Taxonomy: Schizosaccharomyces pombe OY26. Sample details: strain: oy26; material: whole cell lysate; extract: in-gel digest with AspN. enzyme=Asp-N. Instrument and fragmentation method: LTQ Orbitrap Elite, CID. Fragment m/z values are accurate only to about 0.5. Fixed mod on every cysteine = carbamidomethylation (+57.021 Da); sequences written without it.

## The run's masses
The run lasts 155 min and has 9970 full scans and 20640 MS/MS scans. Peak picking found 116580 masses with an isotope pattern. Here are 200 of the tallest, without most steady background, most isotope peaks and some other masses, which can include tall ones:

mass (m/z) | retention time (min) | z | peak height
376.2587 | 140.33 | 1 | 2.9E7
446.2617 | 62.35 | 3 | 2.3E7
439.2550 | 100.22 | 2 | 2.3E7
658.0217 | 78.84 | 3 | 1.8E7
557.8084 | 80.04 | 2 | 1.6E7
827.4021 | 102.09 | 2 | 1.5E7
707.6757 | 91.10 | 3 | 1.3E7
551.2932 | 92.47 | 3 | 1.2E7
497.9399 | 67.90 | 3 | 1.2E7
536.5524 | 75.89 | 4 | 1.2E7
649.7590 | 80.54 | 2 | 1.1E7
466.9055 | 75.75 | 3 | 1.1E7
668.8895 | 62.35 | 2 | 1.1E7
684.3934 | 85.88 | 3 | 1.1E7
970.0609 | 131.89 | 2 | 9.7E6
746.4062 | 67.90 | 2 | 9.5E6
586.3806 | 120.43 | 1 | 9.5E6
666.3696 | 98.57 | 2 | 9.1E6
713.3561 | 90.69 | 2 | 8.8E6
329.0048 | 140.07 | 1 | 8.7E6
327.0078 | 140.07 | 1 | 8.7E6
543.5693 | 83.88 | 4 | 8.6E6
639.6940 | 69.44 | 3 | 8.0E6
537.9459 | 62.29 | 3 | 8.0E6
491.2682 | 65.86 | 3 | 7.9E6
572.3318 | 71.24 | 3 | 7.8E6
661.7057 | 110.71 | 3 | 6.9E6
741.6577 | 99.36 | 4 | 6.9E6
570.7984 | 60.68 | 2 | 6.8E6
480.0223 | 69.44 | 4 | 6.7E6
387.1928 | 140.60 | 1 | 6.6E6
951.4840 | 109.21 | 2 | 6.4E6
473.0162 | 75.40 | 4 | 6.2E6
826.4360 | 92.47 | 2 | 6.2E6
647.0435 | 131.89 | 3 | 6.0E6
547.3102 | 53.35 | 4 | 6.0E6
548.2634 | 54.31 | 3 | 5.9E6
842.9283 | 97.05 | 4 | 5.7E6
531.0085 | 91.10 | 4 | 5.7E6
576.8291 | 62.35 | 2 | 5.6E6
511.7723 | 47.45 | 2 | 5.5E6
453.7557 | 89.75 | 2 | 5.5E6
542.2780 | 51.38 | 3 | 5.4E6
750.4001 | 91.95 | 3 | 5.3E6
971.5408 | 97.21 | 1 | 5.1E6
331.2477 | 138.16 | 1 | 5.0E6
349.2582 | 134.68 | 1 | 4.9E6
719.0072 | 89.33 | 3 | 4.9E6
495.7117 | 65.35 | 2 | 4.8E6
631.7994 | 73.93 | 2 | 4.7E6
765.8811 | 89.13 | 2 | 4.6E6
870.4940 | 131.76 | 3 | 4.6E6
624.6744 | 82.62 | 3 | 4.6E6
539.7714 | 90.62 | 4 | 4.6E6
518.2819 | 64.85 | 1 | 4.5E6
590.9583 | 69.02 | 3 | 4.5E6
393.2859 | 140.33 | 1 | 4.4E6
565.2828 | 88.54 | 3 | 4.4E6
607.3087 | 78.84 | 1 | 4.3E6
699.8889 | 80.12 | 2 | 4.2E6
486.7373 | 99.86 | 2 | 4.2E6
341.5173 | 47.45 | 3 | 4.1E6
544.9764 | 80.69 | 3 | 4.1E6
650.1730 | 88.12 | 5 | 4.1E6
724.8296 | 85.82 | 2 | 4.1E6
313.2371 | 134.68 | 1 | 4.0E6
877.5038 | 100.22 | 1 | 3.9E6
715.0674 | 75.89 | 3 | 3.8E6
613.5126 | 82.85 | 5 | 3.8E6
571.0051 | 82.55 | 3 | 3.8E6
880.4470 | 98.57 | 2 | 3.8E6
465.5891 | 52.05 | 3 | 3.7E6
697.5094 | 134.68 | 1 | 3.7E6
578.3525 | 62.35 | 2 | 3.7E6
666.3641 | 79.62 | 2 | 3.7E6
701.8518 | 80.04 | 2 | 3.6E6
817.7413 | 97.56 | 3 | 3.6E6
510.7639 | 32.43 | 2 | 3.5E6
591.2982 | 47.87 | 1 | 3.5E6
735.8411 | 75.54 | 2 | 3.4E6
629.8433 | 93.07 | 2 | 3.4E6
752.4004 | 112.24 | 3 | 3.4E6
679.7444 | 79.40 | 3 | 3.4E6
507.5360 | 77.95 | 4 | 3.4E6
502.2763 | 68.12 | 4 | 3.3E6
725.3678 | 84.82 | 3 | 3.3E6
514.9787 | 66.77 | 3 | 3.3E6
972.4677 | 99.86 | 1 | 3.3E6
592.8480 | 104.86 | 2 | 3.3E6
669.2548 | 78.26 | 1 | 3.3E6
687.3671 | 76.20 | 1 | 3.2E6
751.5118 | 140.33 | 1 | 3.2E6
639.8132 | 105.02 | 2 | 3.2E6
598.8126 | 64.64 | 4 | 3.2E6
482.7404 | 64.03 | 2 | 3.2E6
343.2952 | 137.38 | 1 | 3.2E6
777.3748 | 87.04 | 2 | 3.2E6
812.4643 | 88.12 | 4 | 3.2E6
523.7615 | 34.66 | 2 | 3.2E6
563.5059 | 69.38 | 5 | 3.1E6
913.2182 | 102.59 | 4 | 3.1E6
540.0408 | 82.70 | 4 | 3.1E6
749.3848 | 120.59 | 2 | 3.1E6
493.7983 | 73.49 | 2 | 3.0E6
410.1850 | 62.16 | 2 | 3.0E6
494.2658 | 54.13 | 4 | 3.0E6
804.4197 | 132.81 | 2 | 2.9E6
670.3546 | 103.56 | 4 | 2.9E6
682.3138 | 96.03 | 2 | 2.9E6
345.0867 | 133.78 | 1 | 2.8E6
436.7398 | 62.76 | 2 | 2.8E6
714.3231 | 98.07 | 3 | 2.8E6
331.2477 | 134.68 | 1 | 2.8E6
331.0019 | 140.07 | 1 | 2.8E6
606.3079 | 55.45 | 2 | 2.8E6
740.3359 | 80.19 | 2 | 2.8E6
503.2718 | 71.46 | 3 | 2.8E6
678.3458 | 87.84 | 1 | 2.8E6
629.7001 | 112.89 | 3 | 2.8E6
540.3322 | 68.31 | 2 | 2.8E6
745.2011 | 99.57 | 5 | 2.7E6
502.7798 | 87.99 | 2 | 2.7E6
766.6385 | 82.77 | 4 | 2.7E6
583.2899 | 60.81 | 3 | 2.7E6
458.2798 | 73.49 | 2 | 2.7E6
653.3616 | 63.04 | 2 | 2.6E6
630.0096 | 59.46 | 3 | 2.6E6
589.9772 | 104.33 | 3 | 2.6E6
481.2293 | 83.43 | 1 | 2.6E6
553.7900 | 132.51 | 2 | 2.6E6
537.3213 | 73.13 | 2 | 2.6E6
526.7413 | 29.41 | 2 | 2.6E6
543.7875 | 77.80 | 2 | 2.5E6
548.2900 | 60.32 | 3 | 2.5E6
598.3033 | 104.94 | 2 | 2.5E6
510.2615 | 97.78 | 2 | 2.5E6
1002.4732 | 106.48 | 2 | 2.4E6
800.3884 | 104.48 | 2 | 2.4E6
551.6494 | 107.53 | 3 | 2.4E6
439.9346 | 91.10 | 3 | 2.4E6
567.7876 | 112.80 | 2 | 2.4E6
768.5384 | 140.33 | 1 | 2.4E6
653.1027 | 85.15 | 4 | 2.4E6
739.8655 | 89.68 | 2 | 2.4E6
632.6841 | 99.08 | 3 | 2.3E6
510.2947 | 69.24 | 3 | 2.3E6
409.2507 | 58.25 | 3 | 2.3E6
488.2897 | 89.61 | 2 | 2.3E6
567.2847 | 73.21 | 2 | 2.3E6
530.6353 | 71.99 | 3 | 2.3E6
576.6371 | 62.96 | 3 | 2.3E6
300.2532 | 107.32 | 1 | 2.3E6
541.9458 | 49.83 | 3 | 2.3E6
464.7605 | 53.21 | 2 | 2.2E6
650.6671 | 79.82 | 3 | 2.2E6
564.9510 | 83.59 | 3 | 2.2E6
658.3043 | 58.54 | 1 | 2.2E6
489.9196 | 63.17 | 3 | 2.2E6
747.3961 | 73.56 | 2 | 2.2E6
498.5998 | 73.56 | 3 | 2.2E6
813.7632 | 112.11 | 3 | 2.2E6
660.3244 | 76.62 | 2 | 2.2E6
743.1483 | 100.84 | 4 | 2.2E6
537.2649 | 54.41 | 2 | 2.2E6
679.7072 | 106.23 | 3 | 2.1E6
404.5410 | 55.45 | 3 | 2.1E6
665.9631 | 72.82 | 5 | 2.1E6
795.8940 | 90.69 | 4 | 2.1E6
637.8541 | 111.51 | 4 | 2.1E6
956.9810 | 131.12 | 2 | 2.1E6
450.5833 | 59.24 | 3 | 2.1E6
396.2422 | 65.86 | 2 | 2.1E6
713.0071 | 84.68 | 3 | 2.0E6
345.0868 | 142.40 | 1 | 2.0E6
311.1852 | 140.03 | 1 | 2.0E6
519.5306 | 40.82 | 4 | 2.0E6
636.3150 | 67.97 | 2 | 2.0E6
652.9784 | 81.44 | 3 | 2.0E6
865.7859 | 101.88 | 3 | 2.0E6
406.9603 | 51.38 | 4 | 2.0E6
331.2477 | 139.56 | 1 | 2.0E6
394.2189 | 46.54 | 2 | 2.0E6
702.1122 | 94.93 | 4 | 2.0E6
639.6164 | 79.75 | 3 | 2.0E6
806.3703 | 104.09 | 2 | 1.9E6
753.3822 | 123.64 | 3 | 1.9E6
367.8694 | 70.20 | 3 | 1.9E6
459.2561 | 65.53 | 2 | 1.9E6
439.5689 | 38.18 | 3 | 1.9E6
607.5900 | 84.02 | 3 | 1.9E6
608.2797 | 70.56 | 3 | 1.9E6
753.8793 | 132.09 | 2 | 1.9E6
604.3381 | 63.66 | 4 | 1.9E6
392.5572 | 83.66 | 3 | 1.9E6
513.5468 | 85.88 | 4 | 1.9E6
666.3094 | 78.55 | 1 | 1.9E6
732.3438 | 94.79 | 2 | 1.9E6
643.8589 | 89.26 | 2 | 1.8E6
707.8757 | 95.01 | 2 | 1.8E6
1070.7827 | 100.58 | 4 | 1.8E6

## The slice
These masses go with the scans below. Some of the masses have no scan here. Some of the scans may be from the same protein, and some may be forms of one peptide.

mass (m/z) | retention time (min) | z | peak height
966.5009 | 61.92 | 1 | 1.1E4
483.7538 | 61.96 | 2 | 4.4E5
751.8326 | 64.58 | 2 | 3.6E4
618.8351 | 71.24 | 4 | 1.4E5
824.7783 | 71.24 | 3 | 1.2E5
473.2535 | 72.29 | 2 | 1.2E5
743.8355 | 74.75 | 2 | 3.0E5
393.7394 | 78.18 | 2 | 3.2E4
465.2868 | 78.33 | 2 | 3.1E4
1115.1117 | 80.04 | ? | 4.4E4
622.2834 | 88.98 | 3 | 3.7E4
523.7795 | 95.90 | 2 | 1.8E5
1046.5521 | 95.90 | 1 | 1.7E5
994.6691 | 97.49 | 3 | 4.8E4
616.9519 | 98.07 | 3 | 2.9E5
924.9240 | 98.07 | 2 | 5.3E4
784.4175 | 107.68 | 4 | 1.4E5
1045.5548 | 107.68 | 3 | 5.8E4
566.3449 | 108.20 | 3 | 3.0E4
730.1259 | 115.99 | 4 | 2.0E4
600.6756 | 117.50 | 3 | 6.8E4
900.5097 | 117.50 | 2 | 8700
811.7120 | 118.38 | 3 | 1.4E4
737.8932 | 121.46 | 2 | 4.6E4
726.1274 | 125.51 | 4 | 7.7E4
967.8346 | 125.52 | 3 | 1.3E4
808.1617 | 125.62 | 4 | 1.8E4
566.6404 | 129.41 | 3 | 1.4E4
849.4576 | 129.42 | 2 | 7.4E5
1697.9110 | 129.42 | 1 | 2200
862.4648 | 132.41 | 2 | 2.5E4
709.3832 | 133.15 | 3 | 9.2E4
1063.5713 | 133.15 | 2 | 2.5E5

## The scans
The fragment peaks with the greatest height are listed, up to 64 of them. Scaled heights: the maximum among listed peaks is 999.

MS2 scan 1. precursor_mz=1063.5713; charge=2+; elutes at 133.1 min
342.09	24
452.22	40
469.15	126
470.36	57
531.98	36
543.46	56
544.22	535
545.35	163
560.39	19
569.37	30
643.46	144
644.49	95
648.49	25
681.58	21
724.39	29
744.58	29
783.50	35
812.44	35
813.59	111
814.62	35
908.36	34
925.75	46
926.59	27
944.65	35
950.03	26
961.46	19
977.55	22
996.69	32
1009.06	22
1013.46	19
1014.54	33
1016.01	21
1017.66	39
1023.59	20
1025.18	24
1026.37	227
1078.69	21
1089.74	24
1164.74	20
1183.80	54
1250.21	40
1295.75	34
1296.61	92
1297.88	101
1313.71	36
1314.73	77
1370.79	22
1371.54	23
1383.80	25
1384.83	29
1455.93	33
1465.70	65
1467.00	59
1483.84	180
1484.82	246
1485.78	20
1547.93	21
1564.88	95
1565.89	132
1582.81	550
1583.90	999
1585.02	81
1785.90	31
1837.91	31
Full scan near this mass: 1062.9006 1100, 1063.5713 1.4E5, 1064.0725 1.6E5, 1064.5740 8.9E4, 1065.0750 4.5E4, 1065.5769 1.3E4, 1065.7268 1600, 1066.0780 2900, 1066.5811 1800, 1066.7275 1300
Peptide matches: {"DILSDGAASLIGSLGLVPSANVG": "99%"}
Ions assigned:
| m/z | ion |
|---|---|
| 544.22 | y6+ or b5+ |
| 643.46 | y7+ |
| 812.44 | b9-H2O+ |
| 813.59 | y9+ |
| 814.62 | y9+ 13C |
| 908.36 | y10-H2O+ |
| 1013.46 | y11+ |
| 1183.80 | y13+ |
| 1295.75 | b14-H2O+ |
| 1296.61 | y14+ |
| 1313.71 | b14+ |
| 1370.79 | b15+ |
| 1383.80 | y15+ |
| 1465.70 | b16-H2O+ |
| 1483.84 | b16+ |
| 1564.88 | b17-H2O+ or y18-H2O+ |
| 1565.89 | y18-NH3+ |
| 1582.81 | y18+ |
| 1837.91 | b20+ |

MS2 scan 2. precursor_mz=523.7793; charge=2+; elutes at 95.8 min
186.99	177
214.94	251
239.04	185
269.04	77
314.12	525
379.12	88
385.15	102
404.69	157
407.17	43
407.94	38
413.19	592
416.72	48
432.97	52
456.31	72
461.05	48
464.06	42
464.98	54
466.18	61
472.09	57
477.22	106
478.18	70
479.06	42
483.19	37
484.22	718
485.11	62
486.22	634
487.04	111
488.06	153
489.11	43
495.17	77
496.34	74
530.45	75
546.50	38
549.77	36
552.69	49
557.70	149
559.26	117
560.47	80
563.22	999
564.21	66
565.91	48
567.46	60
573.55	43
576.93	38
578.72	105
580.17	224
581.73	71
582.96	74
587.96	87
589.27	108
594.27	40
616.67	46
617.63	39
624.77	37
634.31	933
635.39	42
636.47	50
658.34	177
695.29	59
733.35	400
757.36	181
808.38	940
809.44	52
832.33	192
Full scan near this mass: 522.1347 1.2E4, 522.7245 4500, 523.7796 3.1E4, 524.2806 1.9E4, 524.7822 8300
Peptide matches: {"DVVVAPNLYG": "99%"}
Ions assigned:
| m/z | ion |
|---|---|
| 186.99 | a2+ |
| 214.94 | b2+ |
| 239.04 | y2+ |
| 314.12 | b3+ |
| 385.15 | a4+ |
| 413.19 | b4+ |
| 484.22 | b5+ |
| 485.11 | b5+ 13C |
| 563.22 | y5+ |
| 564.21 | y5+ 13C |
| 634.31 | y6+ |
| 635.39 | y6+ 13C |
| 695.29 | b7+ |
| 733.35 | y7+ |
| 808.38 | b8+ |
| 809.44 | b8+ 13C |
| 832.33 | y8+ |

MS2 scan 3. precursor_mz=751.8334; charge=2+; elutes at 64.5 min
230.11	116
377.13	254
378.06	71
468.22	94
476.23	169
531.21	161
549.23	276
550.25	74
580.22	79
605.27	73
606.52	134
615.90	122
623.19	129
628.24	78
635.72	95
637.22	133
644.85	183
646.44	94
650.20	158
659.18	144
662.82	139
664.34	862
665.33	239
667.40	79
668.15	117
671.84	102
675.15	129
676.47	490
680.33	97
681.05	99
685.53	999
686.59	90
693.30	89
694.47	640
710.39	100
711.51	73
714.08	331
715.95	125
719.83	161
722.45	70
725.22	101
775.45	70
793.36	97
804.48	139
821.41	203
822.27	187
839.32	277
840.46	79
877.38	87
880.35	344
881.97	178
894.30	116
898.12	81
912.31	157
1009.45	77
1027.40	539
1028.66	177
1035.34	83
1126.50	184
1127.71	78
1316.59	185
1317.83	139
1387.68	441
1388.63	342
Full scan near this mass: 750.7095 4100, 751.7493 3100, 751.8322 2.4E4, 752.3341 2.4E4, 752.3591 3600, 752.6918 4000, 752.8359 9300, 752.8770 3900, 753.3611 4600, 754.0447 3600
Peptide matches: {"DNFVM[+15.9949]SEPVHGSAP": "98%"}
Ions assigned:
| m/z | ion |
|---|---|
| 230.11 | b2+ |
| 377.13 | b3+ |
| 378.06 | b3+ 13C |
| 468.22 | y5+ |
| 476.23 | b4+ |
| 549.23 | y6-H2O+ |
| 605.27 | b5-H2O+ |
| 623.19 | b5+ |
| 628.24 | y12-H2O++ |
| 637.22 | y12++ |
| 664.34 | y7+ |
| 665.33 | y7+ 13C |
| 685.53 | y13-H2O++ or b13-H2O++ |
| 693.30 | b6-NH3+ |
| 694.47 | y13++ or b13++ |
| 710.39 | b6+ |
| 775.45 | y8-H2O+ |
| 793.36 | y8+ |
| 821.41 | b7-H2O+ |
| 839.32 | b7+ |
| 840.46 | b7+ 13C |
| 880.35 | y9+ |
| 1009.45 | y10-H2O+ |
| 1027.40 | y10+ |
| 1035.34 | b9+ |
| 1126.50 | y11+ |
| 1316.59 | b12+ |
| 1387.68 | y13+ |
| 1388.63 | y13+ 13C |

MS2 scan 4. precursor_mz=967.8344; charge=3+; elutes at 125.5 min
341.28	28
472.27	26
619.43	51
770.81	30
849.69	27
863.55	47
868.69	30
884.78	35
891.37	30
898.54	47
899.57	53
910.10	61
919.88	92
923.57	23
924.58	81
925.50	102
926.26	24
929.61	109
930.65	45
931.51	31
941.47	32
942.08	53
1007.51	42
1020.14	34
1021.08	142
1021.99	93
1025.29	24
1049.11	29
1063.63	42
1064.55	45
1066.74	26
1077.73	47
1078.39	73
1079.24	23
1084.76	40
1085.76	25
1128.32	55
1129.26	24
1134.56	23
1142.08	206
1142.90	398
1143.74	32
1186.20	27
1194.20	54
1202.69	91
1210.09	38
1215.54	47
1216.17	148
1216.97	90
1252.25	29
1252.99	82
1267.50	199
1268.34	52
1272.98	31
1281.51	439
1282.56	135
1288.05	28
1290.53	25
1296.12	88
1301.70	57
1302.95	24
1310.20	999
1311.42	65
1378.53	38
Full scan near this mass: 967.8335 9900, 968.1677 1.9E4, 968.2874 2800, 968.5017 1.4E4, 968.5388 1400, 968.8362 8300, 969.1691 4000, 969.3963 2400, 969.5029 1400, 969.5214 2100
Peptide matches: {"DIAGRGIANPVATFRSVALMLEFMGHQ": "99%"}
Ions assigned:
| m/z | ion |
|---|---|
| 341.28 | y3+ |
| 472.27 | y4+ |
| 863.55 | b17++ |
| 919.88 | y16++ |
| 929.61 | y26+++ |
| 1021.08 | b20++ |
| 1064.55 | b11+ |
| 1077.73 | b21++ |
| 1142.08 | b22++ |
| 1281.51 | b24++ |
| 1301.70 | y24++ |

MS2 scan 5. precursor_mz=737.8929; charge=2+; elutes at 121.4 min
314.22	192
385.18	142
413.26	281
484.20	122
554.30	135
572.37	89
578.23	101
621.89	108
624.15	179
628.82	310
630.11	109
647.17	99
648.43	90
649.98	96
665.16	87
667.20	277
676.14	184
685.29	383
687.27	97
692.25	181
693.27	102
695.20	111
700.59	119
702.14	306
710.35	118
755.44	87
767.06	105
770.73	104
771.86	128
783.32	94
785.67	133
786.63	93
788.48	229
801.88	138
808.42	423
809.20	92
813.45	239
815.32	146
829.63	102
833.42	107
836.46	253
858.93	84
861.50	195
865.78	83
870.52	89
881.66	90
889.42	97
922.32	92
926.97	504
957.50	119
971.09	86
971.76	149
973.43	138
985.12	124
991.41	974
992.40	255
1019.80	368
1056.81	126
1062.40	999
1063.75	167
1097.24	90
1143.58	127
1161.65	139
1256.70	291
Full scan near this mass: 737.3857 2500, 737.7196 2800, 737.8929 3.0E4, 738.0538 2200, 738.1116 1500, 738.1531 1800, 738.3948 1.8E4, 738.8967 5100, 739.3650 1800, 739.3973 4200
Compared with scan 2, the neutral mass is about 428.23 Da heavier. Shared peaks include that scan's b3+, b4+, b5+, b7+ and b8+. Moved by the same mass: scan 2's y2+ to 667.20 (y6+ here), y5+ to 991.41 (y9+ here), y6+ to 1062.40 (y10+ here), y7+ to 1161.65 (y11+ here).
Peptide matches: {"DVVVAPNLYGDILS": "99%"}
Ions assigned:
| m/z | ion |
|---|---|
| 314.22 | b3+ |
| 385.18 | a4+ |
| 413.26 | b4+ |
| 484.20 | b5+ |
| 667.20 | y6+ |
| 695.20 | b7+ |
| 808.42 | b8+ |
| 991.41 | y9+ |
| 992.40 | y9+ 13C |
| 1062.40 | y10+ |
| 1143.58 | b11+ |
| 1161.65 | y11+ |
| 1256.70 | b12+ |

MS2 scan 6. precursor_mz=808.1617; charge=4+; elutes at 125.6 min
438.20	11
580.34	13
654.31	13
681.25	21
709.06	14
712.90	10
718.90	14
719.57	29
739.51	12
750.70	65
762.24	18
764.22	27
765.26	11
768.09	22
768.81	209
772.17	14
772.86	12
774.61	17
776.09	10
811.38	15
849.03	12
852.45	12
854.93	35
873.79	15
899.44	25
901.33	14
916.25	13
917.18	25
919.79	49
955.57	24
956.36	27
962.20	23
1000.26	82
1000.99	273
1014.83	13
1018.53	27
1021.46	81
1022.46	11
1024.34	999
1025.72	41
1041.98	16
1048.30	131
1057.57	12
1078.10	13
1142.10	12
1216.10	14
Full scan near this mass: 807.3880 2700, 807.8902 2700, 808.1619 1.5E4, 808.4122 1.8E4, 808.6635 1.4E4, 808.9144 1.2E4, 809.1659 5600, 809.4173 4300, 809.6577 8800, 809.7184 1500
Peptide matches: {"DIAGRGIANPVATFRSVALMLEFMGHQDAAA": "90%"}
Ions assigned:
| m/z | ion |
|---|---|
| 681.25 | b20+++ |
| 899.44 | b18++ |
| 955.57 | b19++ |
| 1000.26 | b28+++ |
| 1021.46 | b20++ |
| 1024.34 | b29+++ |
| 1048.30 | y19++ |

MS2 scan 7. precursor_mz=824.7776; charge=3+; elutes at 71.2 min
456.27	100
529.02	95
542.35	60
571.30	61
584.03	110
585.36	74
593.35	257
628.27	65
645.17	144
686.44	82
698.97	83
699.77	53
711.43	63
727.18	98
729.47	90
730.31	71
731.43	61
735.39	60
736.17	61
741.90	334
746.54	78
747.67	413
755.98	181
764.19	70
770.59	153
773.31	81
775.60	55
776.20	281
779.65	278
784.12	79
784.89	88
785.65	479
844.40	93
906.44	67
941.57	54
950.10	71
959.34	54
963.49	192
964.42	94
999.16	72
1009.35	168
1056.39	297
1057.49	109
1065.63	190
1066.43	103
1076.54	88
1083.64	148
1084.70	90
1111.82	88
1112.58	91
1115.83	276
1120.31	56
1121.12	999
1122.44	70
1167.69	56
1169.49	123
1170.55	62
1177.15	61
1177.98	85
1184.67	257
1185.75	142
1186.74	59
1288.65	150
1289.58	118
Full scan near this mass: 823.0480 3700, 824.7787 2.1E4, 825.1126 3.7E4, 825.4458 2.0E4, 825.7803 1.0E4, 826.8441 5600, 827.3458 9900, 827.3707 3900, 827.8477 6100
Peptide matches: {"DKVLTEGKVLTPDLGGKSGTNEIT": "99%"}
Ions assigned:
| m/z | ion |
|---|---|
| 456.27 | b4+ |
| 645.17 | y13++ |
| 686.44 | b6+ or y14-H2O++ |
| 698.97 | b13++ |
| 746.54 | b14-H2O++ |
| 747.67 | b22+++ |
| 784.12 | b15++ |
| 906.44 | y9+ |
| 963.49 | y10+ |
| 964.42 | y10+ 13C |
| 999.16 | b20++ |
| 1009.35 | y20++ |
| 1065.63 | b10-H2O+ or y21++ |
| 1076.54 | y11+ |
| 1083.64 | b10+ |
| 1084.70 | b10+ 13C |
| 1111.82 | b22-H2O++ |
| 1167.69 | b11-NH3+ |
| 1177.15 | b23++ |
| 1184.67 | b11+ |
| 1185.75 | b11+ 13C |
| 1288.65 | y13+ |
| 1289.58 | y13+ 13C |

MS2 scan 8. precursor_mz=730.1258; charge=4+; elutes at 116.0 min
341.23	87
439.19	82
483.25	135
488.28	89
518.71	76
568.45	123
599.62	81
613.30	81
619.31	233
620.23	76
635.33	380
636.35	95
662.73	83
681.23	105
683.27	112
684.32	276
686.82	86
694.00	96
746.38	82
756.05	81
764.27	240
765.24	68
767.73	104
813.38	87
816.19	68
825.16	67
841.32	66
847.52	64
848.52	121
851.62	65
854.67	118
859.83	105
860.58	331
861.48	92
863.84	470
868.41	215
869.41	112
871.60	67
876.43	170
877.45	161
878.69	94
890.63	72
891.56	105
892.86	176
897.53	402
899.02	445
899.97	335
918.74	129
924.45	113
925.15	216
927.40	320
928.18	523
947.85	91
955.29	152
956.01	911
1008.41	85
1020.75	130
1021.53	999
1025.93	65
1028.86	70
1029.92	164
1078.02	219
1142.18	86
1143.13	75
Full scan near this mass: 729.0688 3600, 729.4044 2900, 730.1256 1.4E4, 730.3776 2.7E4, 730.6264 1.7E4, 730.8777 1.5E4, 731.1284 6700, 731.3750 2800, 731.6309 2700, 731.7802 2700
Compared with scan 4, this peptide measures about 15.99 Da heavier. Recurring here: that scan's b17++, b20++, b21++, b22++ and y3+. Moved by the same mass, divided by the ion's charge: scan 4's y4+ to 488.28, y16++ to 927.40.
Peptide matches: {"DIAGRGIANPVATFRSVALMLEFM[+15.9949]GHQ": "99%"}
Ions assigned:
| m/z | ion |
|---|---|
| 341.23 | y3+ |
| 439.19 | y7++ |
| 483.25 | b10++ |
| 488.28 | y4+ |
| 568.45 | b12++ |
| 635.33 | y5+ |
| 636.35 | y5+ 13C |
| 683.27 | b7+ |
| 764.27 | y6+ |
| 765.24 | y6+ 13C |
| 841.32 | y14++ |
| 851.62 | b9-NH3+ |
| 854.67 | b17-H2O++ or y23+++ |
| 863.84 | b17++ |
| 868.41 | b9+ |
| 869.41 | b9+ 13C |
| 897.53 | y25+++ |
| 899.02 | b18++ |
| 927.40 | y16++ |
| 956.01 | b19++ |
| 1008.41 | y8+ |
| 1021.53 | b20++ |
| 1025.93 | y18++ |
| 1078.02 | b21++ |
| 1142.18 | b22++ |

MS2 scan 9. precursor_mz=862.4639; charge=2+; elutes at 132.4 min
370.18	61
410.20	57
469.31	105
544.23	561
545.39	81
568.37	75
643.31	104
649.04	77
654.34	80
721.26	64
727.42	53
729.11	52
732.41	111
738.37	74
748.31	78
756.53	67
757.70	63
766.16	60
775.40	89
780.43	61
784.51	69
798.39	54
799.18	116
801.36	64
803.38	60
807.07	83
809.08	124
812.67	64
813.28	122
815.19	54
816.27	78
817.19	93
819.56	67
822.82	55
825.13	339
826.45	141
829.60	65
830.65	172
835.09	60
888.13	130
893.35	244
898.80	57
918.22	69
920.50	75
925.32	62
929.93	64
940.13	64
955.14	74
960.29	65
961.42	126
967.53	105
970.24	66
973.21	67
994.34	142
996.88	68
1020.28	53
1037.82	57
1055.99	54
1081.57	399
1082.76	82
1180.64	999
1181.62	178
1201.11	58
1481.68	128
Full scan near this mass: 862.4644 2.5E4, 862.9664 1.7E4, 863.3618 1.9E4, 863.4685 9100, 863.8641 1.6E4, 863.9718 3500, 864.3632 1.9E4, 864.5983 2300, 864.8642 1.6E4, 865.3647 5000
Peptide matches: {"[+26.0157]-DGAASLIGSLGLVPSANVG": "40%"}
Ions assigned:
| m/z | ion |
|---|---|
| 410.20 | b5-H2O+ |
| 544.23 | y6+ |
| 545.39 | y6+ 13C |
| 643.31 | y7+ |
| 654.34 | b7+ |
| 738.37 | y8-H2O+ |
| 756.53 | y8+ |
| 780.43 | b9-H2O+ |
| 798.39 | b9+ |
| 813.28 | y9+ |
| 1081.57 | b12+ |
| 1082.76 | b12+ 13C |
| 1180.64 | b13+ |
| 1181.62 | b13+ 13C |

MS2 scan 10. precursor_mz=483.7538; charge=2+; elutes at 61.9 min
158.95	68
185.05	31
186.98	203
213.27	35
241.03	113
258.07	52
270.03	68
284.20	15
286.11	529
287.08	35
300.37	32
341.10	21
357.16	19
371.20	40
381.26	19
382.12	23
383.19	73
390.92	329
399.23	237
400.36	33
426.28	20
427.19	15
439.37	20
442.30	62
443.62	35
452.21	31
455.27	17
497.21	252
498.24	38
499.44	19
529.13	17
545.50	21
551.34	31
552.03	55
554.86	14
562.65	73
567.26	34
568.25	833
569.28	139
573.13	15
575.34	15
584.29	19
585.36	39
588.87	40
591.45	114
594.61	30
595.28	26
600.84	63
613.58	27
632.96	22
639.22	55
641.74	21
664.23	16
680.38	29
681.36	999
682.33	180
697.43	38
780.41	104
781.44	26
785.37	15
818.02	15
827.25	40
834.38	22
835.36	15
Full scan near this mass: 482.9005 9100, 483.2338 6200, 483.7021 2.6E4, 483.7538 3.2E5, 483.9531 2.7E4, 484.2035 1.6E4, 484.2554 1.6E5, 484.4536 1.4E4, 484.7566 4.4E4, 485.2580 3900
Peptide matches: {"DAVLANIHN": "99%"}
Ions assigned:
| m/z | ion |
|---|---|
| 186.98 | b2+ |
| 258.07 | a3+ |
| 270.03 | y2+ |
| 286.11 | b3+ |
| 371.20 | a4+ |
| 383.19 | y3+ |
| 390.92 | y7++ |
| 399.23 | b4+ |
| 400.36 | b4+ 13C |
| 452.21 | b5-H2O+ |
| 497.21 | y4+ |
| 498.24 | y4+ 13C |
| 567.26 | b6-NH3+ |
| 568.25 | y5+ |
| 569.28 | y5+ 13C |
| 584.29 | b6+ |
| 680.38 | b7-NH3+ |
| 681.36 | y6+ |
| 682.33 | y6+ 13C |
| 697.43 | b7+ |
| 780.41 | y7+ |
| 781.44 | y7+ 13C |

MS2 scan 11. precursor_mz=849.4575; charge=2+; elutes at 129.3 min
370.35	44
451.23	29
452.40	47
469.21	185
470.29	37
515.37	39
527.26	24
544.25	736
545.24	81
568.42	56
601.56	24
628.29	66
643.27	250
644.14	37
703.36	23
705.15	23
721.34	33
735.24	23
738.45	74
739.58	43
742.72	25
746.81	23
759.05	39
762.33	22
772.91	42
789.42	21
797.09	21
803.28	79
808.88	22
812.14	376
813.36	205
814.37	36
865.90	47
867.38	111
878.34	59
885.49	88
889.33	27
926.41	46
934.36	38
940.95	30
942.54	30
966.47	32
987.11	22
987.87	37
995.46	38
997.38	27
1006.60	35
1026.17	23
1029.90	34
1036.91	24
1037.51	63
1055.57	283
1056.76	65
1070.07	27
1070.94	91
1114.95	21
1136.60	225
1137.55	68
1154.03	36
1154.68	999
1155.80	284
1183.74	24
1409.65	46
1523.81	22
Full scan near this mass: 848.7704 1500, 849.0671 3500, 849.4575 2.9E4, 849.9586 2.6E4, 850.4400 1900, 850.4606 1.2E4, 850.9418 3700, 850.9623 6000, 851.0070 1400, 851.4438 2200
Against scan 1, this peptide measures about 428.23 Da lighter. Shared peaks include that scan's y7+ and y13+. Moved by the same mass: scan 1's b14+ to 885.49 (b10+ here), b15+ to 942.54 (b11+ here), b16+ to 1055.57 (b12+ here), b20+ to 1409.65 (b16+ here).
Peptide matches: {"DGAASLIGSLGLVPSANVG": "99%"}
Ions assigned:
| m/z | ion |
|---|---|
| 515.37 | b6+ |
| 527.26 | y6-NH3+ |
| 544.25 | y6+ |
| 545.24 | y6+ 13C |
| 628.29 | b7+ |
| 643.27 | y7+ |
| 644.14 | y7+ 13C |
| 738.45 | y8-H2O+ |
| 739.58 | y8-H2O+ 13C |
| 867.38 | b10-H2O+ |
| 885.49 | b10+ |
| 926.41 | y10+ |
| 942.54 | b11+ |
| 995.46 | y11-H2O+ |
| 1037.51 | b12-H2O+ |
| 1055.57 | b12+ |
| 1056.76 | b12+ 13C |
| 1136.60 | b13-H2O+ |
| 1137.55 | b13-H2O+ 13C |
| 1154.68 | b13+ |
| 1155.80 | b13+ 13C |
| 1183.74 | y13+ |
| 1409.65 | b16+ |
| 1523.81 | b17+ |

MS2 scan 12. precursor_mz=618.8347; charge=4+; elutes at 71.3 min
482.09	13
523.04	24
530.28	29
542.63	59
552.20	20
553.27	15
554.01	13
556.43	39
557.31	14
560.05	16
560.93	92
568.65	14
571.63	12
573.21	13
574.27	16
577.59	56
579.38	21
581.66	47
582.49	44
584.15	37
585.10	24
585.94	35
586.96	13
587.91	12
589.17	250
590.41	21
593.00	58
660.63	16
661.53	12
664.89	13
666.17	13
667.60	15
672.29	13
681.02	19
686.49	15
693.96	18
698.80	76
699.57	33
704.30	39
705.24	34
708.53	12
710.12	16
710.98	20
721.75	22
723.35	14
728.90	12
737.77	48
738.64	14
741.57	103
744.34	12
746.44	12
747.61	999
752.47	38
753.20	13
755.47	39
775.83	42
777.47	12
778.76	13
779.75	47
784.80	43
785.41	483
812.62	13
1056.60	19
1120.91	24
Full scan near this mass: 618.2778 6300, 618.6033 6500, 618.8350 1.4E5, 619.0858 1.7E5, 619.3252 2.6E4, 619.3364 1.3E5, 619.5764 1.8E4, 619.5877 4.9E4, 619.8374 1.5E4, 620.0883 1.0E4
Peptide matches: {"DKVLTEGKVLTPDLGGKSGTNEIT": "99%"}
Ions assigned:
| m/z | ion |
|---|---|
| 593.00 | b11++ |
| 741.57 | b22-H2O+++ |
| 747.61 | b22+++ |
| 755.47 | b14++ |
| 785.41 | b23+++ |

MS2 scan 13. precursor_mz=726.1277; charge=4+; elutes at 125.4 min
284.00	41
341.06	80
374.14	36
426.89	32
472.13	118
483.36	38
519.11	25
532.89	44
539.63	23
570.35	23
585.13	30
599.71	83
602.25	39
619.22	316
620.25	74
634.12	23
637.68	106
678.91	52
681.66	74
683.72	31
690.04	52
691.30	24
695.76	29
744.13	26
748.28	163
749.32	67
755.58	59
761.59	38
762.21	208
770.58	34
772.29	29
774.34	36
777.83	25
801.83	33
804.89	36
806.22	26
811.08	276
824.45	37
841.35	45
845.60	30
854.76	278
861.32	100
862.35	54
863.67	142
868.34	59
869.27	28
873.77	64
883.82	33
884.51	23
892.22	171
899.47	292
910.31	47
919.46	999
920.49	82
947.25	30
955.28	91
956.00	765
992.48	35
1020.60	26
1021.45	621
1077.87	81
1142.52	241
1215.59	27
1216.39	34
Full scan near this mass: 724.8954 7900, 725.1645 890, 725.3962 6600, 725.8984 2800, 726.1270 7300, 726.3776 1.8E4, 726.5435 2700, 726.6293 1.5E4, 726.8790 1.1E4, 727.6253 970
Same neutral mass as scan 4, in a different charge state and at about the same time. Shared peaks include that scan's b17++, b20++, b21++, b22++, y3+, y4+ and y16++.
Peptide matches: {"DIAGRGIANPVATFRSVALMLEFMGHQ": "99%"}
Ions assigned:
| m/z | ion |
|---|---|
| 284.00 | y2+ |
| 341.06 | y3+ |
| 472.13 | y4+ |
| 570.35 | b6+ |
| 599.71 | b18+++ |
| 619.22 | y5+ |
| 620.25 | y5+ 13C |
| 637.68 | b19+++ |
| 748.28 | y6+ |
| 749.32 | y6+ 13C |
| 770.58 | b15++ |
| 811.08 | b23+++ |
| 861.32 | y7+ |
| 862.35 | y7+ 13C |
| 863.67 | b17++ |
| 883.82 | y15++ |
| 899.47 | b18++ |
| 919.46 | y16++ |
| 956.00 | b19++ |
| 992.48 | y8+ |
| 1021.45 | b20++ |
| 1077.87 | b21++ |
| 1142.52 | b22++ |
| 1215.59 | b23++ |

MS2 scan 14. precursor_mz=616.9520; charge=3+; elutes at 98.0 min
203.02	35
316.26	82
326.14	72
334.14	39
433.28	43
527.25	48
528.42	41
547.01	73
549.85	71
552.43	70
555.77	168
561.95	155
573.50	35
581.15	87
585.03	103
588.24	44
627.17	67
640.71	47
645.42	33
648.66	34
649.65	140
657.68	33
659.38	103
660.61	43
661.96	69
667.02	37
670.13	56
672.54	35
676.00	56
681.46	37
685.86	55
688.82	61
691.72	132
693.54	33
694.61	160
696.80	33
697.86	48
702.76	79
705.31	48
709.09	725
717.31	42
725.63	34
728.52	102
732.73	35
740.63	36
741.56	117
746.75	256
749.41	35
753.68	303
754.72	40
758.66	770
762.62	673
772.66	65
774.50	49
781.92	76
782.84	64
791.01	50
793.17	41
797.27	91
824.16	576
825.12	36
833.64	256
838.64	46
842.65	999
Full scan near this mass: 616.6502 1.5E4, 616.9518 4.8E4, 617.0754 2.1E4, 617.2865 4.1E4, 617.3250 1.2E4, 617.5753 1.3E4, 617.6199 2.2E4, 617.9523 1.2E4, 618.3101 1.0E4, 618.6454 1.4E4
Peptide matches: {"DSMVYRLFREPECF": "99%"}
Ions assigned:
| m/z | ion |
|---|---|
| 203.02 | b2+ |
| 326.14 | y2+ |
| 334.14 | b3+ |
| 561.95 | b13+++ |
| 585.03 | b9++ |
| 649.65 | b10++ |
| 709.09 | y10++ |
| 758.66 | y11++ |
| 762.62 | b12++ |
| 824.16 | y12++ |
| 833.64 | b13-H2O++ |
| 842.65 | b13++ |

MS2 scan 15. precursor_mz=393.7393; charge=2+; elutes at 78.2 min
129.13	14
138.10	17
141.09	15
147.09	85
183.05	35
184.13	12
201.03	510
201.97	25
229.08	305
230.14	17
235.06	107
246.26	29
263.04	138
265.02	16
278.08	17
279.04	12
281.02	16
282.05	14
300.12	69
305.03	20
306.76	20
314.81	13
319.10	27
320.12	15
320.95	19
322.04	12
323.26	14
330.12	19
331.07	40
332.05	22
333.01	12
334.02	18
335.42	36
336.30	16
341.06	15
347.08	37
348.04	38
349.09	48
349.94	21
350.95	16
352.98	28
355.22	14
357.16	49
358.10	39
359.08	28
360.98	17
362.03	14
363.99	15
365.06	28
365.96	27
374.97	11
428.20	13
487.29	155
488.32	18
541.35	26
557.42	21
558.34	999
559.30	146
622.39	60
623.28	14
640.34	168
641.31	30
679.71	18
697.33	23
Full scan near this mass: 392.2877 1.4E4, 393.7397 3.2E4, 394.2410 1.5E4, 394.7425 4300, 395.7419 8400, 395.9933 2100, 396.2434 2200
Peptide matches: {"DLAKLVGA": "99%"}
Ions assigned:
| m/z | ion |
|---|---|
| 147.09 | y2+ |
| 201.03 | a2+ |
| 229.08 | b2+ |
| 246.26 | y3+ |
| 300.12 | b3+ |
| 487.29 | y5+ |
| 488.32 | y5+ 13C |
| 558.34 | y6+ |
| 559.30 | y6+ 13C |
| 622.39 | b6-H2O+ |
| 623.28 | b6-H2O+ 13C |
| 640.34 | b6+ |
| 641.31 | b6+ 13C |
| 697.33 | b7+ |

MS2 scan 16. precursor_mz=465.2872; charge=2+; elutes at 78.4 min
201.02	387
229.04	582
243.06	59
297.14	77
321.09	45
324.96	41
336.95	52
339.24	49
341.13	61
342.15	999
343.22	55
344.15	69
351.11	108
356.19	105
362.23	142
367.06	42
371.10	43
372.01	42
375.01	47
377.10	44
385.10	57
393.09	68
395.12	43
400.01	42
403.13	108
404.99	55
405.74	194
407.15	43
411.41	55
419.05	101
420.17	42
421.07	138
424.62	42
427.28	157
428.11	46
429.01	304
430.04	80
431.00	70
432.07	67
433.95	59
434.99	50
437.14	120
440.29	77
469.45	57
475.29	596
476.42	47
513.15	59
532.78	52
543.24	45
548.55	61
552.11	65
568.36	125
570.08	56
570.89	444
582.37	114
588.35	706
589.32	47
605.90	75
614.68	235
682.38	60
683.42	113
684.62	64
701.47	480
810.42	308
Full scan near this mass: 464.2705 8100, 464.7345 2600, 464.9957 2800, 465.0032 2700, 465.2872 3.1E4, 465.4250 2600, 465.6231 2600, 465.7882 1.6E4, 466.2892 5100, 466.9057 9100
Peptide matches: {"DLLIINKT": "99%"}
Ions assigned:
| m/z | ion |
|---|---|
| 201.02 | a2+ |
| 229.04 | b2+ |
| 342.15 | b3+ |
| 344.15 | y3-H2O+ |
| 351.11 | y6++ |
| 362.23 | y3+ |
| 405.74 | b7++ |
| 427.28 | a4+ |
| 475.29 | y4+ |
| 476.42 | y4+ 13C |
| 568.36 | b5+ |
| 588.35 | y5+ |
| 589.32 | y5+ 13C |
| 682.38 | b6+ |
| 683.42 | y6-H2O+ |
| 701.47 | y6+ |
| 810.42 | b7+ |

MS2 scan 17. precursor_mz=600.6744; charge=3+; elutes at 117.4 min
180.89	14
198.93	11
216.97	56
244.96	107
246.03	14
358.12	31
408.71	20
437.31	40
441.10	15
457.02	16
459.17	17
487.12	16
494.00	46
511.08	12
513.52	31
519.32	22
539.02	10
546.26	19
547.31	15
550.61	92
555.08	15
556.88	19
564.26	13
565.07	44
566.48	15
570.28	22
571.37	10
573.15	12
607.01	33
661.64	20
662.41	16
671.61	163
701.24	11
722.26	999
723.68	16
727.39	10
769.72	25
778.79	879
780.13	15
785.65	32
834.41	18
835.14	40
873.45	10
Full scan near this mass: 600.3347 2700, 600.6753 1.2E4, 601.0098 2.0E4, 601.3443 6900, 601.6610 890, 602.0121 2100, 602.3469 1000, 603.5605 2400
Peptide matches: {"DEITELILGAAKSAGALK": "99%"}
Ions assigned:
| m/z | ion |
|---|---|
| 216.97 | a2+ |
| 244.96 | b2+ |
| 358.12 | b3+ |
| 408.71 | y9++ |
| 437.31 | y10++ |
| 494.00 | y11++ |
| 550.61 | y12++ |
| 570.28 | b5-H2O+ |
| 571.37 | b5-H2O+ 13C |
| 607.01 | y13++ |
| 671.61 | y14++ or b13++ |
| 722.26 | y15++ |
| 778.79 | y16++ |
| 873.45 | y10+ |

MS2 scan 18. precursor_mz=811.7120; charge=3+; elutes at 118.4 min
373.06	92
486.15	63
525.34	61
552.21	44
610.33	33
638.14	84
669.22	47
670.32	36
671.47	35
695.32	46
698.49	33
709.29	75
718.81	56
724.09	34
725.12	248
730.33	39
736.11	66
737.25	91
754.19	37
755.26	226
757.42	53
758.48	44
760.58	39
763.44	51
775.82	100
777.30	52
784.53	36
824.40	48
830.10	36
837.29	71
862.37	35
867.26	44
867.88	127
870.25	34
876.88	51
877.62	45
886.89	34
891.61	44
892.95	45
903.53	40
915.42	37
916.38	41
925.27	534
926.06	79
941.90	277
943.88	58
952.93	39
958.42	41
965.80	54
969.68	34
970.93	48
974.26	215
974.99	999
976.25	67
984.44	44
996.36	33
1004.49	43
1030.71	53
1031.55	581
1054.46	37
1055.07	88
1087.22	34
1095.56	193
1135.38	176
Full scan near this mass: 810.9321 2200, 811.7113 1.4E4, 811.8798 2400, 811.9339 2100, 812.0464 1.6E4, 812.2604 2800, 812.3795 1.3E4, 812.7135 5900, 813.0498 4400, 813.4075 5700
Peptide matches: {"DEQIVDSMVYRLFREPECF": "99%"}
Ions assigned:
| m/z | ion |
|---|---|
| 373.06 | b3+ |
| 486.15 | b4+ |
| 552.21 | y4+ |
| 725.12 | b12++ |
| 837.29 | y6+ |
| 867.88 | y13++ or b14-H2O++ |
| 925.27 | y14++ |
| 941.90 | b15++ |
| 974.26 | y15++ |
| 984.44 | y7+ |
| 1054.46 | b17++ |

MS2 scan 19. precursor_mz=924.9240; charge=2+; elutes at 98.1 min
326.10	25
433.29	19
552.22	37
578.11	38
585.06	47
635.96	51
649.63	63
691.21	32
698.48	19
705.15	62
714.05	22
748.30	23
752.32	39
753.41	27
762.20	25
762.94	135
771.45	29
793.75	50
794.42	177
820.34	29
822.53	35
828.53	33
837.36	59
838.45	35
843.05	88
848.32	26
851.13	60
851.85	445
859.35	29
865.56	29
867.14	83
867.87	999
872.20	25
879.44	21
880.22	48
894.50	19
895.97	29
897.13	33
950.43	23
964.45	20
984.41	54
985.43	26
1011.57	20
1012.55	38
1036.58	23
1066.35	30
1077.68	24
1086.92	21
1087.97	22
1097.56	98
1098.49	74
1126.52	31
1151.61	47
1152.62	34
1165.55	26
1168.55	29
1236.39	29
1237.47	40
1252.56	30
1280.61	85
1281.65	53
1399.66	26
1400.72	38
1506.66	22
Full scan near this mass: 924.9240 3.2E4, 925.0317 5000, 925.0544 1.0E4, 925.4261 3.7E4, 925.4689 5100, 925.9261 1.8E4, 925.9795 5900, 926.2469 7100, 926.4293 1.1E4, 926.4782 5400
Compared with scan 18, the neutral mass is about 584.28 Da lighter. The peaks in common include that scan's y4+, y6+ and y7+.
Peptide matches: {"DSMVYRLFREPECF": "99%"}
Ions assigned:
| m/z | ion |
|---|---|
| 326.10 | y2+ |
| 433.29 | b4+ |
| 552.22 | y4+ |
| 752.32 | b6+ |
| 820.34 | y6-NH3+ |
| 837.36 | y6+ |
| 838.45 | y6+ 13C |
| 848.32 | b7-NH3+ |
| 865.56 | b7+ |
| 867.87 | y13++ |
| 984.41 | y7+ |
| 985.43 | y7+ 13C |
| 1012.55 | b8+ |
| 1097.56 | y8+ |
| 1098.49 | y8+ 13C |
| 1151.61 | b9-NH3+ |
| 1152.62 | b9-NH3+ 13C |
| 1168.55 | b9+ |
| 1280.61 | b10-NH3+ |
| 1281.65 | b10-NH3+ 13C |
| 1399.66 | y10-NH3+ |
| 1506.66 | b12-NH3+ |

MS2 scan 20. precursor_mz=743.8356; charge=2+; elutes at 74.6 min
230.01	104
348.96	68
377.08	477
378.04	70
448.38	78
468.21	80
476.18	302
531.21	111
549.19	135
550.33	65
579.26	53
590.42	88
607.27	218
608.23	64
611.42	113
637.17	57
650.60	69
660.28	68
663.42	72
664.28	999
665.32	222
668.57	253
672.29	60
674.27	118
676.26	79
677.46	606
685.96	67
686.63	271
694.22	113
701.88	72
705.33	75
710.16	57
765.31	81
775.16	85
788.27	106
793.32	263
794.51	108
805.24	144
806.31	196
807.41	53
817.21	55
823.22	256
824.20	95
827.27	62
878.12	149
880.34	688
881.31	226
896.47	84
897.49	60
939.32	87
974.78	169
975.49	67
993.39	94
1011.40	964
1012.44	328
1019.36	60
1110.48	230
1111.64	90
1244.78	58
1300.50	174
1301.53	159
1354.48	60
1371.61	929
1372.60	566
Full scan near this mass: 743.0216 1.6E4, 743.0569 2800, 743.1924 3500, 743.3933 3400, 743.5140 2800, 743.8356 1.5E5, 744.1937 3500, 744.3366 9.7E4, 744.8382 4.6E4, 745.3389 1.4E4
Compared with scan 3, the neutral mass is about 16.00 Da lighter. Shared peaks include that scan's b2+, b3+, b4+, y5+, y7+, y8+ and y9+. Moved by the same mass: scan 3's b5+ to 607.27, b6+ to 694.22, b7+ to 823.22, b9+ to 1019.36, b12+ to 1300.50.
Peptide matches: {"DNFVMSEPVHGSAP": "98%"}
Ions assigned:
| m/z | ion |
|---|---|
| 230.01 | b2+ |
| 348.96 | a3+ |
| 377.08 | b3+ |
| 378.04 | b3+ 13C |
| 468.21 | y5+ |
| 476.18 | b4+ |
| 549.19 | y6-H2O+ |
| 550.33 | y6-H2O+ 13C |
| 579.26 | a5+ |
| 607.27 | b5+ |
| 608.23 | b5+ 13C |
| 664.28 | y7+ |
| 665.32 | y7+ 13C |
| 676.26 | b6-H2O+ |
| 677.46 | y13-H2O++ or b13-H2O++ |
| 694.22 | b6+ |
| 793.32 | y8+ |
| 794.51 | y8+ 13C |
| 805.24 | b7-H2O+ |
| 806.31 | b7-NH3+ |
| 807.41 | b7-NH3+ 13C |
| 823.22 | b7+ |
| 824.20 | b7+ 13C |
| 880.34 | y9+ |
| 881.31 | y9+ 13C |
| 993.39 | y10-H2O+ |
| 1011.40 | y10+ |
| 1012.44 | y10+ 13C |
| 1019.36 | b9+ |
| 1110.48 | y11+ |
| 1111.64 | y11+ 13C |
| 1300.50 | b12+ |
| 1301.53 | b12+ 13C |
| 1371.61 | y13+ |
| 1372.60 | y13+ 13C |

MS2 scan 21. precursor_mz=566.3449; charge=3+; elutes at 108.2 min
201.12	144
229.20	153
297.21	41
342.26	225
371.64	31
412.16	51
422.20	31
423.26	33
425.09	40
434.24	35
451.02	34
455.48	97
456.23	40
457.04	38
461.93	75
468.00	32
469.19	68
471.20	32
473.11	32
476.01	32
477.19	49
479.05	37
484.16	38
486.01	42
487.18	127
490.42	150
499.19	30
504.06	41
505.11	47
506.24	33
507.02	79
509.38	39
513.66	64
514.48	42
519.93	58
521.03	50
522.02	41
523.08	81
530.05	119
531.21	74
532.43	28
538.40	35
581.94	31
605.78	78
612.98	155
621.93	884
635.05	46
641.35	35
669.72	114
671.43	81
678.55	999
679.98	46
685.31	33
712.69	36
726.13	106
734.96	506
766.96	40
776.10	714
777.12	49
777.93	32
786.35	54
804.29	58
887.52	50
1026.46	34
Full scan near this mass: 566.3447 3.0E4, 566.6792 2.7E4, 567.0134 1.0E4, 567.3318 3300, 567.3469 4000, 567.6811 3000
Relative to scan 16, the neutral mass is about 767.45 Da heavier. The peaks in common include that scan's b2+ and b3+. Moved by the same mass, divided by the ion's charge: that scan's y6++ to 734.96 (y14++ here).
Peptide matches: {"DLLIINKTDLAKLVGA": "99%"}
Ions assigned:
| m/z | ion |
|---|---|
| 201.12 | a2+ |
| 229.20 | b2+ |
| 342.26 | b3+ |
| 455.48 | b4+ |
| 487.18 | y5+ |
| 490.42 | y14+++ |
| 612.98 | y12-H2O++ |
| 621.93 | y12++ |
| 669.72 | b12++ or y13-H2O++ |
| 671.43 | y7+ |
| 678.55 | y13++ |
| 726.13 | y14-H2O++ or b13++ |
| 734.96 | y14++ |
| 776.10 | b14++ |
| 786.35 | y8+ |
| 887.52 | y9+ |
| 1026.46 | b9+ |

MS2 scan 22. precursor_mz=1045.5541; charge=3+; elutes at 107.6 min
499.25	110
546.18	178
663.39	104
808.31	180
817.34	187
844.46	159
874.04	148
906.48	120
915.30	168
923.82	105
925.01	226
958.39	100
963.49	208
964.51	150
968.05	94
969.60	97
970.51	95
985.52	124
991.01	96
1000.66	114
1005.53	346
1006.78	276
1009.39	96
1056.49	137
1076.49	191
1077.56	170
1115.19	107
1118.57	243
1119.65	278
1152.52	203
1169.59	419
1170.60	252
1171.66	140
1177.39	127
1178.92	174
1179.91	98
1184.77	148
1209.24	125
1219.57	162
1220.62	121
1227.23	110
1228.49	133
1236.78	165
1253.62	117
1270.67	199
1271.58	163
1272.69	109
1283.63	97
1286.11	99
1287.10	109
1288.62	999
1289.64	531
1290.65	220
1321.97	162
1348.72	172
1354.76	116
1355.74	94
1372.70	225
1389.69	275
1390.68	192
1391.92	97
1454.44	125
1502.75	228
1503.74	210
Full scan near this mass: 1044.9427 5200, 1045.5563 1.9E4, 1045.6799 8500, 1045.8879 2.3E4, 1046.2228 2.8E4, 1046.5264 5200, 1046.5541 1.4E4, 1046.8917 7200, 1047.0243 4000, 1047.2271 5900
Against scan 7, the neutral mass is about 662.33 Da heavier. The peaks in common include scan 7's y10+, y11+ and y13+. Moved by the same mass: scan 7's b4+ to 1118.57 (b10+ here).
Peptide matches: {"DIYTAVDKVLTEGKVLTPDLGGKSGTNEIT": "99%"}
Ions assigned:
| m/z | ion |
|---|---|
| 663.39 | b6+ |
| 906.48 | y9+ or b8+ |
| 963.49 | y10+ |
| 964.51 | y10+ 13C |
| 1005.53 | b9+ |
| 1076.49 | y11+ |
| 1115.19 | y22++ or b21++ |
| 1118.57 | b10+ |
| 1219.57 | b11+ |
| 1220.62 | b11+ 13C |
| 1236.78 | y24++ |
| 1270.67 | y13-H2O+ or b25-H2O++ |
| 1286.11 | y25++ |
| 1288.62 | y13+ |
| 1289.64 | y13+ 13C |
| 1348.72 | b12+ |
| 1372.70 | y14-NH3+ or y27++ |
| 1389.69 | y14+ |
| 1390.68 | y14+ 13C |
| 1502.75 | y15+ |
| 1503.74 | y15+ 13C |

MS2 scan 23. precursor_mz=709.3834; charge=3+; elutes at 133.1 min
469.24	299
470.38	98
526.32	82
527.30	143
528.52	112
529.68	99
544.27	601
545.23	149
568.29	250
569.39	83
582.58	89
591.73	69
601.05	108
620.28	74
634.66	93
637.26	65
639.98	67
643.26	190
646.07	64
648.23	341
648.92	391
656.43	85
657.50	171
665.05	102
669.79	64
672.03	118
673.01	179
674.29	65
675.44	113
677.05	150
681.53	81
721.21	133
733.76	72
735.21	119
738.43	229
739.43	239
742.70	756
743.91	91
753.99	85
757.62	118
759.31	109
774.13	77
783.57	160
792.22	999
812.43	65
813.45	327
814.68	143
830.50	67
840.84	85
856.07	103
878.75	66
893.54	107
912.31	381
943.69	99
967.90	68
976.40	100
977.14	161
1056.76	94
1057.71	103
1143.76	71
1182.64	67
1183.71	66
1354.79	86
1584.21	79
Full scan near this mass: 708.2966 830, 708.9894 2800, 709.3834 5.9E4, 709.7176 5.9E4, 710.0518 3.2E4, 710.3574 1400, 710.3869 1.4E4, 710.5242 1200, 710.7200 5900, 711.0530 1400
Peptide matches: {"DILSDGAASLIGSLGLVPSANVG": "90%"}
Ions assigned:
| m/z | ion |
|---|---|
| 526.32 | b5-H2O+ or y6-H2O+ |
| 544.27 | y6+ or b5+ |
| 591.73 | b13-H2O++ |
| 601.05 | b13++ |
| 639.98 | y14-H2O++ |
| 643.26 | y7+ |
| 648.23 | b14-H2O++ |
| 657.50 | b14++ |
| 677.05 | b15-H2O++ |
| 738.43 | y8-H2O+ |
| 739.43 | y8-NH3+ |
| 742.70 | b16++ |
| 792.22 | b17++ |
| 812.43 | b9-H2O+ |
| 813.45 | y9+ |
| 830.50 | b9+ |
| 976.40 | b21++ |
| 1182.64 | b13-H2O+ |

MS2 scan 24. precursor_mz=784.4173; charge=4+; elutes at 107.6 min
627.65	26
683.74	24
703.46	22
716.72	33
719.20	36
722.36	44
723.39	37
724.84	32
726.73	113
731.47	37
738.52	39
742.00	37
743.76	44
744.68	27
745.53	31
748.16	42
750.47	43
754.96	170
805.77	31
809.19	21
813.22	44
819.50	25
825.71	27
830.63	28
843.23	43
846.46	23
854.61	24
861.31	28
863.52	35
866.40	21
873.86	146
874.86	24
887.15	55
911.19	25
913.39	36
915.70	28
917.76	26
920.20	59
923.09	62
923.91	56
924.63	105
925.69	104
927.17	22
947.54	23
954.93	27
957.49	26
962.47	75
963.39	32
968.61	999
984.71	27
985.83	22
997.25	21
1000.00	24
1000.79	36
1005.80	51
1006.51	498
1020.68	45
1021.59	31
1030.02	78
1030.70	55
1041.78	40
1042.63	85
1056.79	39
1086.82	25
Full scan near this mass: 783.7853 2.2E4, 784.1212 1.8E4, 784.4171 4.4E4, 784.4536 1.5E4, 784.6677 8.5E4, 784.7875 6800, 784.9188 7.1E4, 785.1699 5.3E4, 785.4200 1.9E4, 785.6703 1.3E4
Peptide matches: {"DIYTAVDKVLTEGKVLTPDLGGKSGTNEIT": "90%"}
Ions assigned:
| m/z | ion |
|---|---|
| 873.86 | b16++ |
| 968.61 | b28+++ |

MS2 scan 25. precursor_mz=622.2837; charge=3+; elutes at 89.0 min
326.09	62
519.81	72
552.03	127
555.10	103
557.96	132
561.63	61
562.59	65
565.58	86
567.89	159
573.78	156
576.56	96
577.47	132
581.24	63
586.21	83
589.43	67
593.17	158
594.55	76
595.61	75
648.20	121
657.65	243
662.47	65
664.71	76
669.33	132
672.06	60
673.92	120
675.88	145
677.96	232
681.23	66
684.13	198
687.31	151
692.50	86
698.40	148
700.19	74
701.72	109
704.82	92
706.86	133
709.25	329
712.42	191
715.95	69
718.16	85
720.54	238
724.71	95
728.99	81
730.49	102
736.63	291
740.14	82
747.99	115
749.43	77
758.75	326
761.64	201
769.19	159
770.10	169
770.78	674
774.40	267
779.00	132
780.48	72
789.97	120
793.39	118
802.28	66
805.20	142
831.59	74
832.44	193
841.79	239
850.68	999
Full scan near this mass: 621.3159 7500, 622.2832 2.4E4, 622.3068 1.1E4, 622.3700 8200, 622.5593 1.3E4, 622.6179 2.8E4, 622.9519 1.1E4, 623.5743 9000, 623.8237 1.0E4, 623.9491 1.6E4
Against scan 14, this peptide measures about 16.00 Da heavier. Shared peaks include scan 14's y2+, y10++ and y11++. Shifted by that mass, divided by the ion's charge: scan 14's b10++ to 657.65, b12++ to 770.78, b13++ to 850.68.
Peptide matches: {"DSM[+15.9949]VYRLFREPECF": "99%"}
Ions assigned:
| m/z | ion |
|---|---|
| 326.09 | y2+ |
| 552.03 | y4+ |
| 657.65 | b10++ |
| 681.23 | y5+ |
| 709.25 | y10++ |
| 758.75 | y11++ |
| 770.78 | b12++ |
| 850.68 | b13++ |

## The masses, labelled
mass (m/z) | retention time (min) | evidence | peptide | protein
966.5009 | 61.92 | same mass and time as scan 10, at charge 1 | DAVLANIHN | lys12
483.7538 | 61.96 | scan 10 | DAVLANIHN | lys12
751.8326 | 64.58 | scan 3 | DNFVM[+15.9949]SEPVHGSAP | lys12
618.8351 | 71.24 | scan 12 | DKVLTEGKVLTPDLGGKSGTNEIT | lys12
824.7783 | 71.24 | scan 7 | DKVLTEGKVLTPDLGGKSGTNEIT | lys12
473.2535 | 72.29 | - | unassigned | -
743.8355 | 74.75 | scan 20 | DNFVMSEPVHGSAP | lys12
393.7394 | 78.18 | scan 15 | DLAKLVGA | SPCPB16A4.05c
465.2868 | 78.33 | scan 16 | DLLIINKT | SPCPB16A4.05c
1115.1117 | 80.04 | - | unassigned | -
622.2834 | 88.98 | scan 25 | DSM[+15.9949]VYRLFREPECF | lys12
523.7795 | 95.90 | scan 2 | DVVVAPNLYG | lys12
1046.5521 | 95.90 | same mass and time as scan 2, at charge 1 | DVVVAPNLYG | lys12
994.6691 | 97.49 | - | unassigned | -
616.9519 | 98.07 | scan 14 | DSMVYRLFREPECF | lys12
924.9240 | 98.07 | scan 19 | DSMVYRLFREPECF | lys12
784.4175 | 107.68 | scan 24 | DIYTAVDKVLTEGKVLTPDLGGKSGTNEIT | lys12
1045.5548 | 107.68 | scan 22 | DIYTAVDKVLTEGKVLTPDLGGKSGTNEIT | lys12
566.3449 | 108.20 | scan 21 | DLLIINKTDLAKLVGA | SPCPB16A4.05c
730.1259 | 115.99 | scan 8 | DIAGRGIANPVATFRSVALMLEFM[+15.9949]GHQ | lys12
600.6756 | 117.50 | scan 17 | DEITELILGAAKSAGALK | SPCPB16A4.05c
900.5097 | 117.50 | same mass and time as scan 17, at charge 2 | DEITELILGAAKSAGALK | SPCPB16A4.05c
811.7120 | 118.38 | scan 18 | DEQIVDSMVYRLFREPECF | lys12
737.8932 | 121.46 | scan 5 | DVVVAPNLYGDILS | lys12
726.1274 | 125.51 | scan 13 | DIAGRGIANPVATFRSVALMLEFMGHQ | lys12
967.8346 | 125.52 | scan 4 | DIAGRGIANPVATFRSVALMLEFMGHQ | lys12
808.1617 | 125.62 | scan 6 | DIAGRGIANPVATFRSVALMLEFMGHQDAAA | lys12
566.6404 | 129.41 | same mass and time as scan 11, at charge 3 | DGAASLIGSLGLVPSANVG | lys12
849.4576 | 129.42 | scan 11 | DGAASLIGSLGLVPSANVG | lys12
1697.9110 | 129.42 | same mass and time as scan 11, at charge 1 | DGAASLIGSLGLVPSANVG | lys12
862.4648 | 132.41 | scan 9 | [+26.0157]-DGAASLIGSLGLVPSANVG (only a guess) | lys12, if the peptide is right
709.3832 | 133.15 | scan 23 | DILSDGAASLIGSLGLVPSANVG | lys12
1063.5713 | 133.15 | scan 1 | DILSDGAASLIGSLGLVPSANVG | lys12

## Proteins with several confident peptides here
- Scans 1, 2, 3, 4, 5, 6, 7, 8, 10, 11, 12, 13, 14, 18, 19, 20, 22, 23, 24 and 25: 12 peptides of Homoisocitrate dehydrogenase (lys12, O14104). These scans cover residues 227-362 of its 362 residues. Scan 9 may belong here too.
- Scans 15, 16, 17 and 21: 4 peptides of Uncharacterized urease accessory protein ureG-like (SPCPB16A4.05c, Q96WV0). These scans cover residues 224-239 and 269-286 of its 286 residues.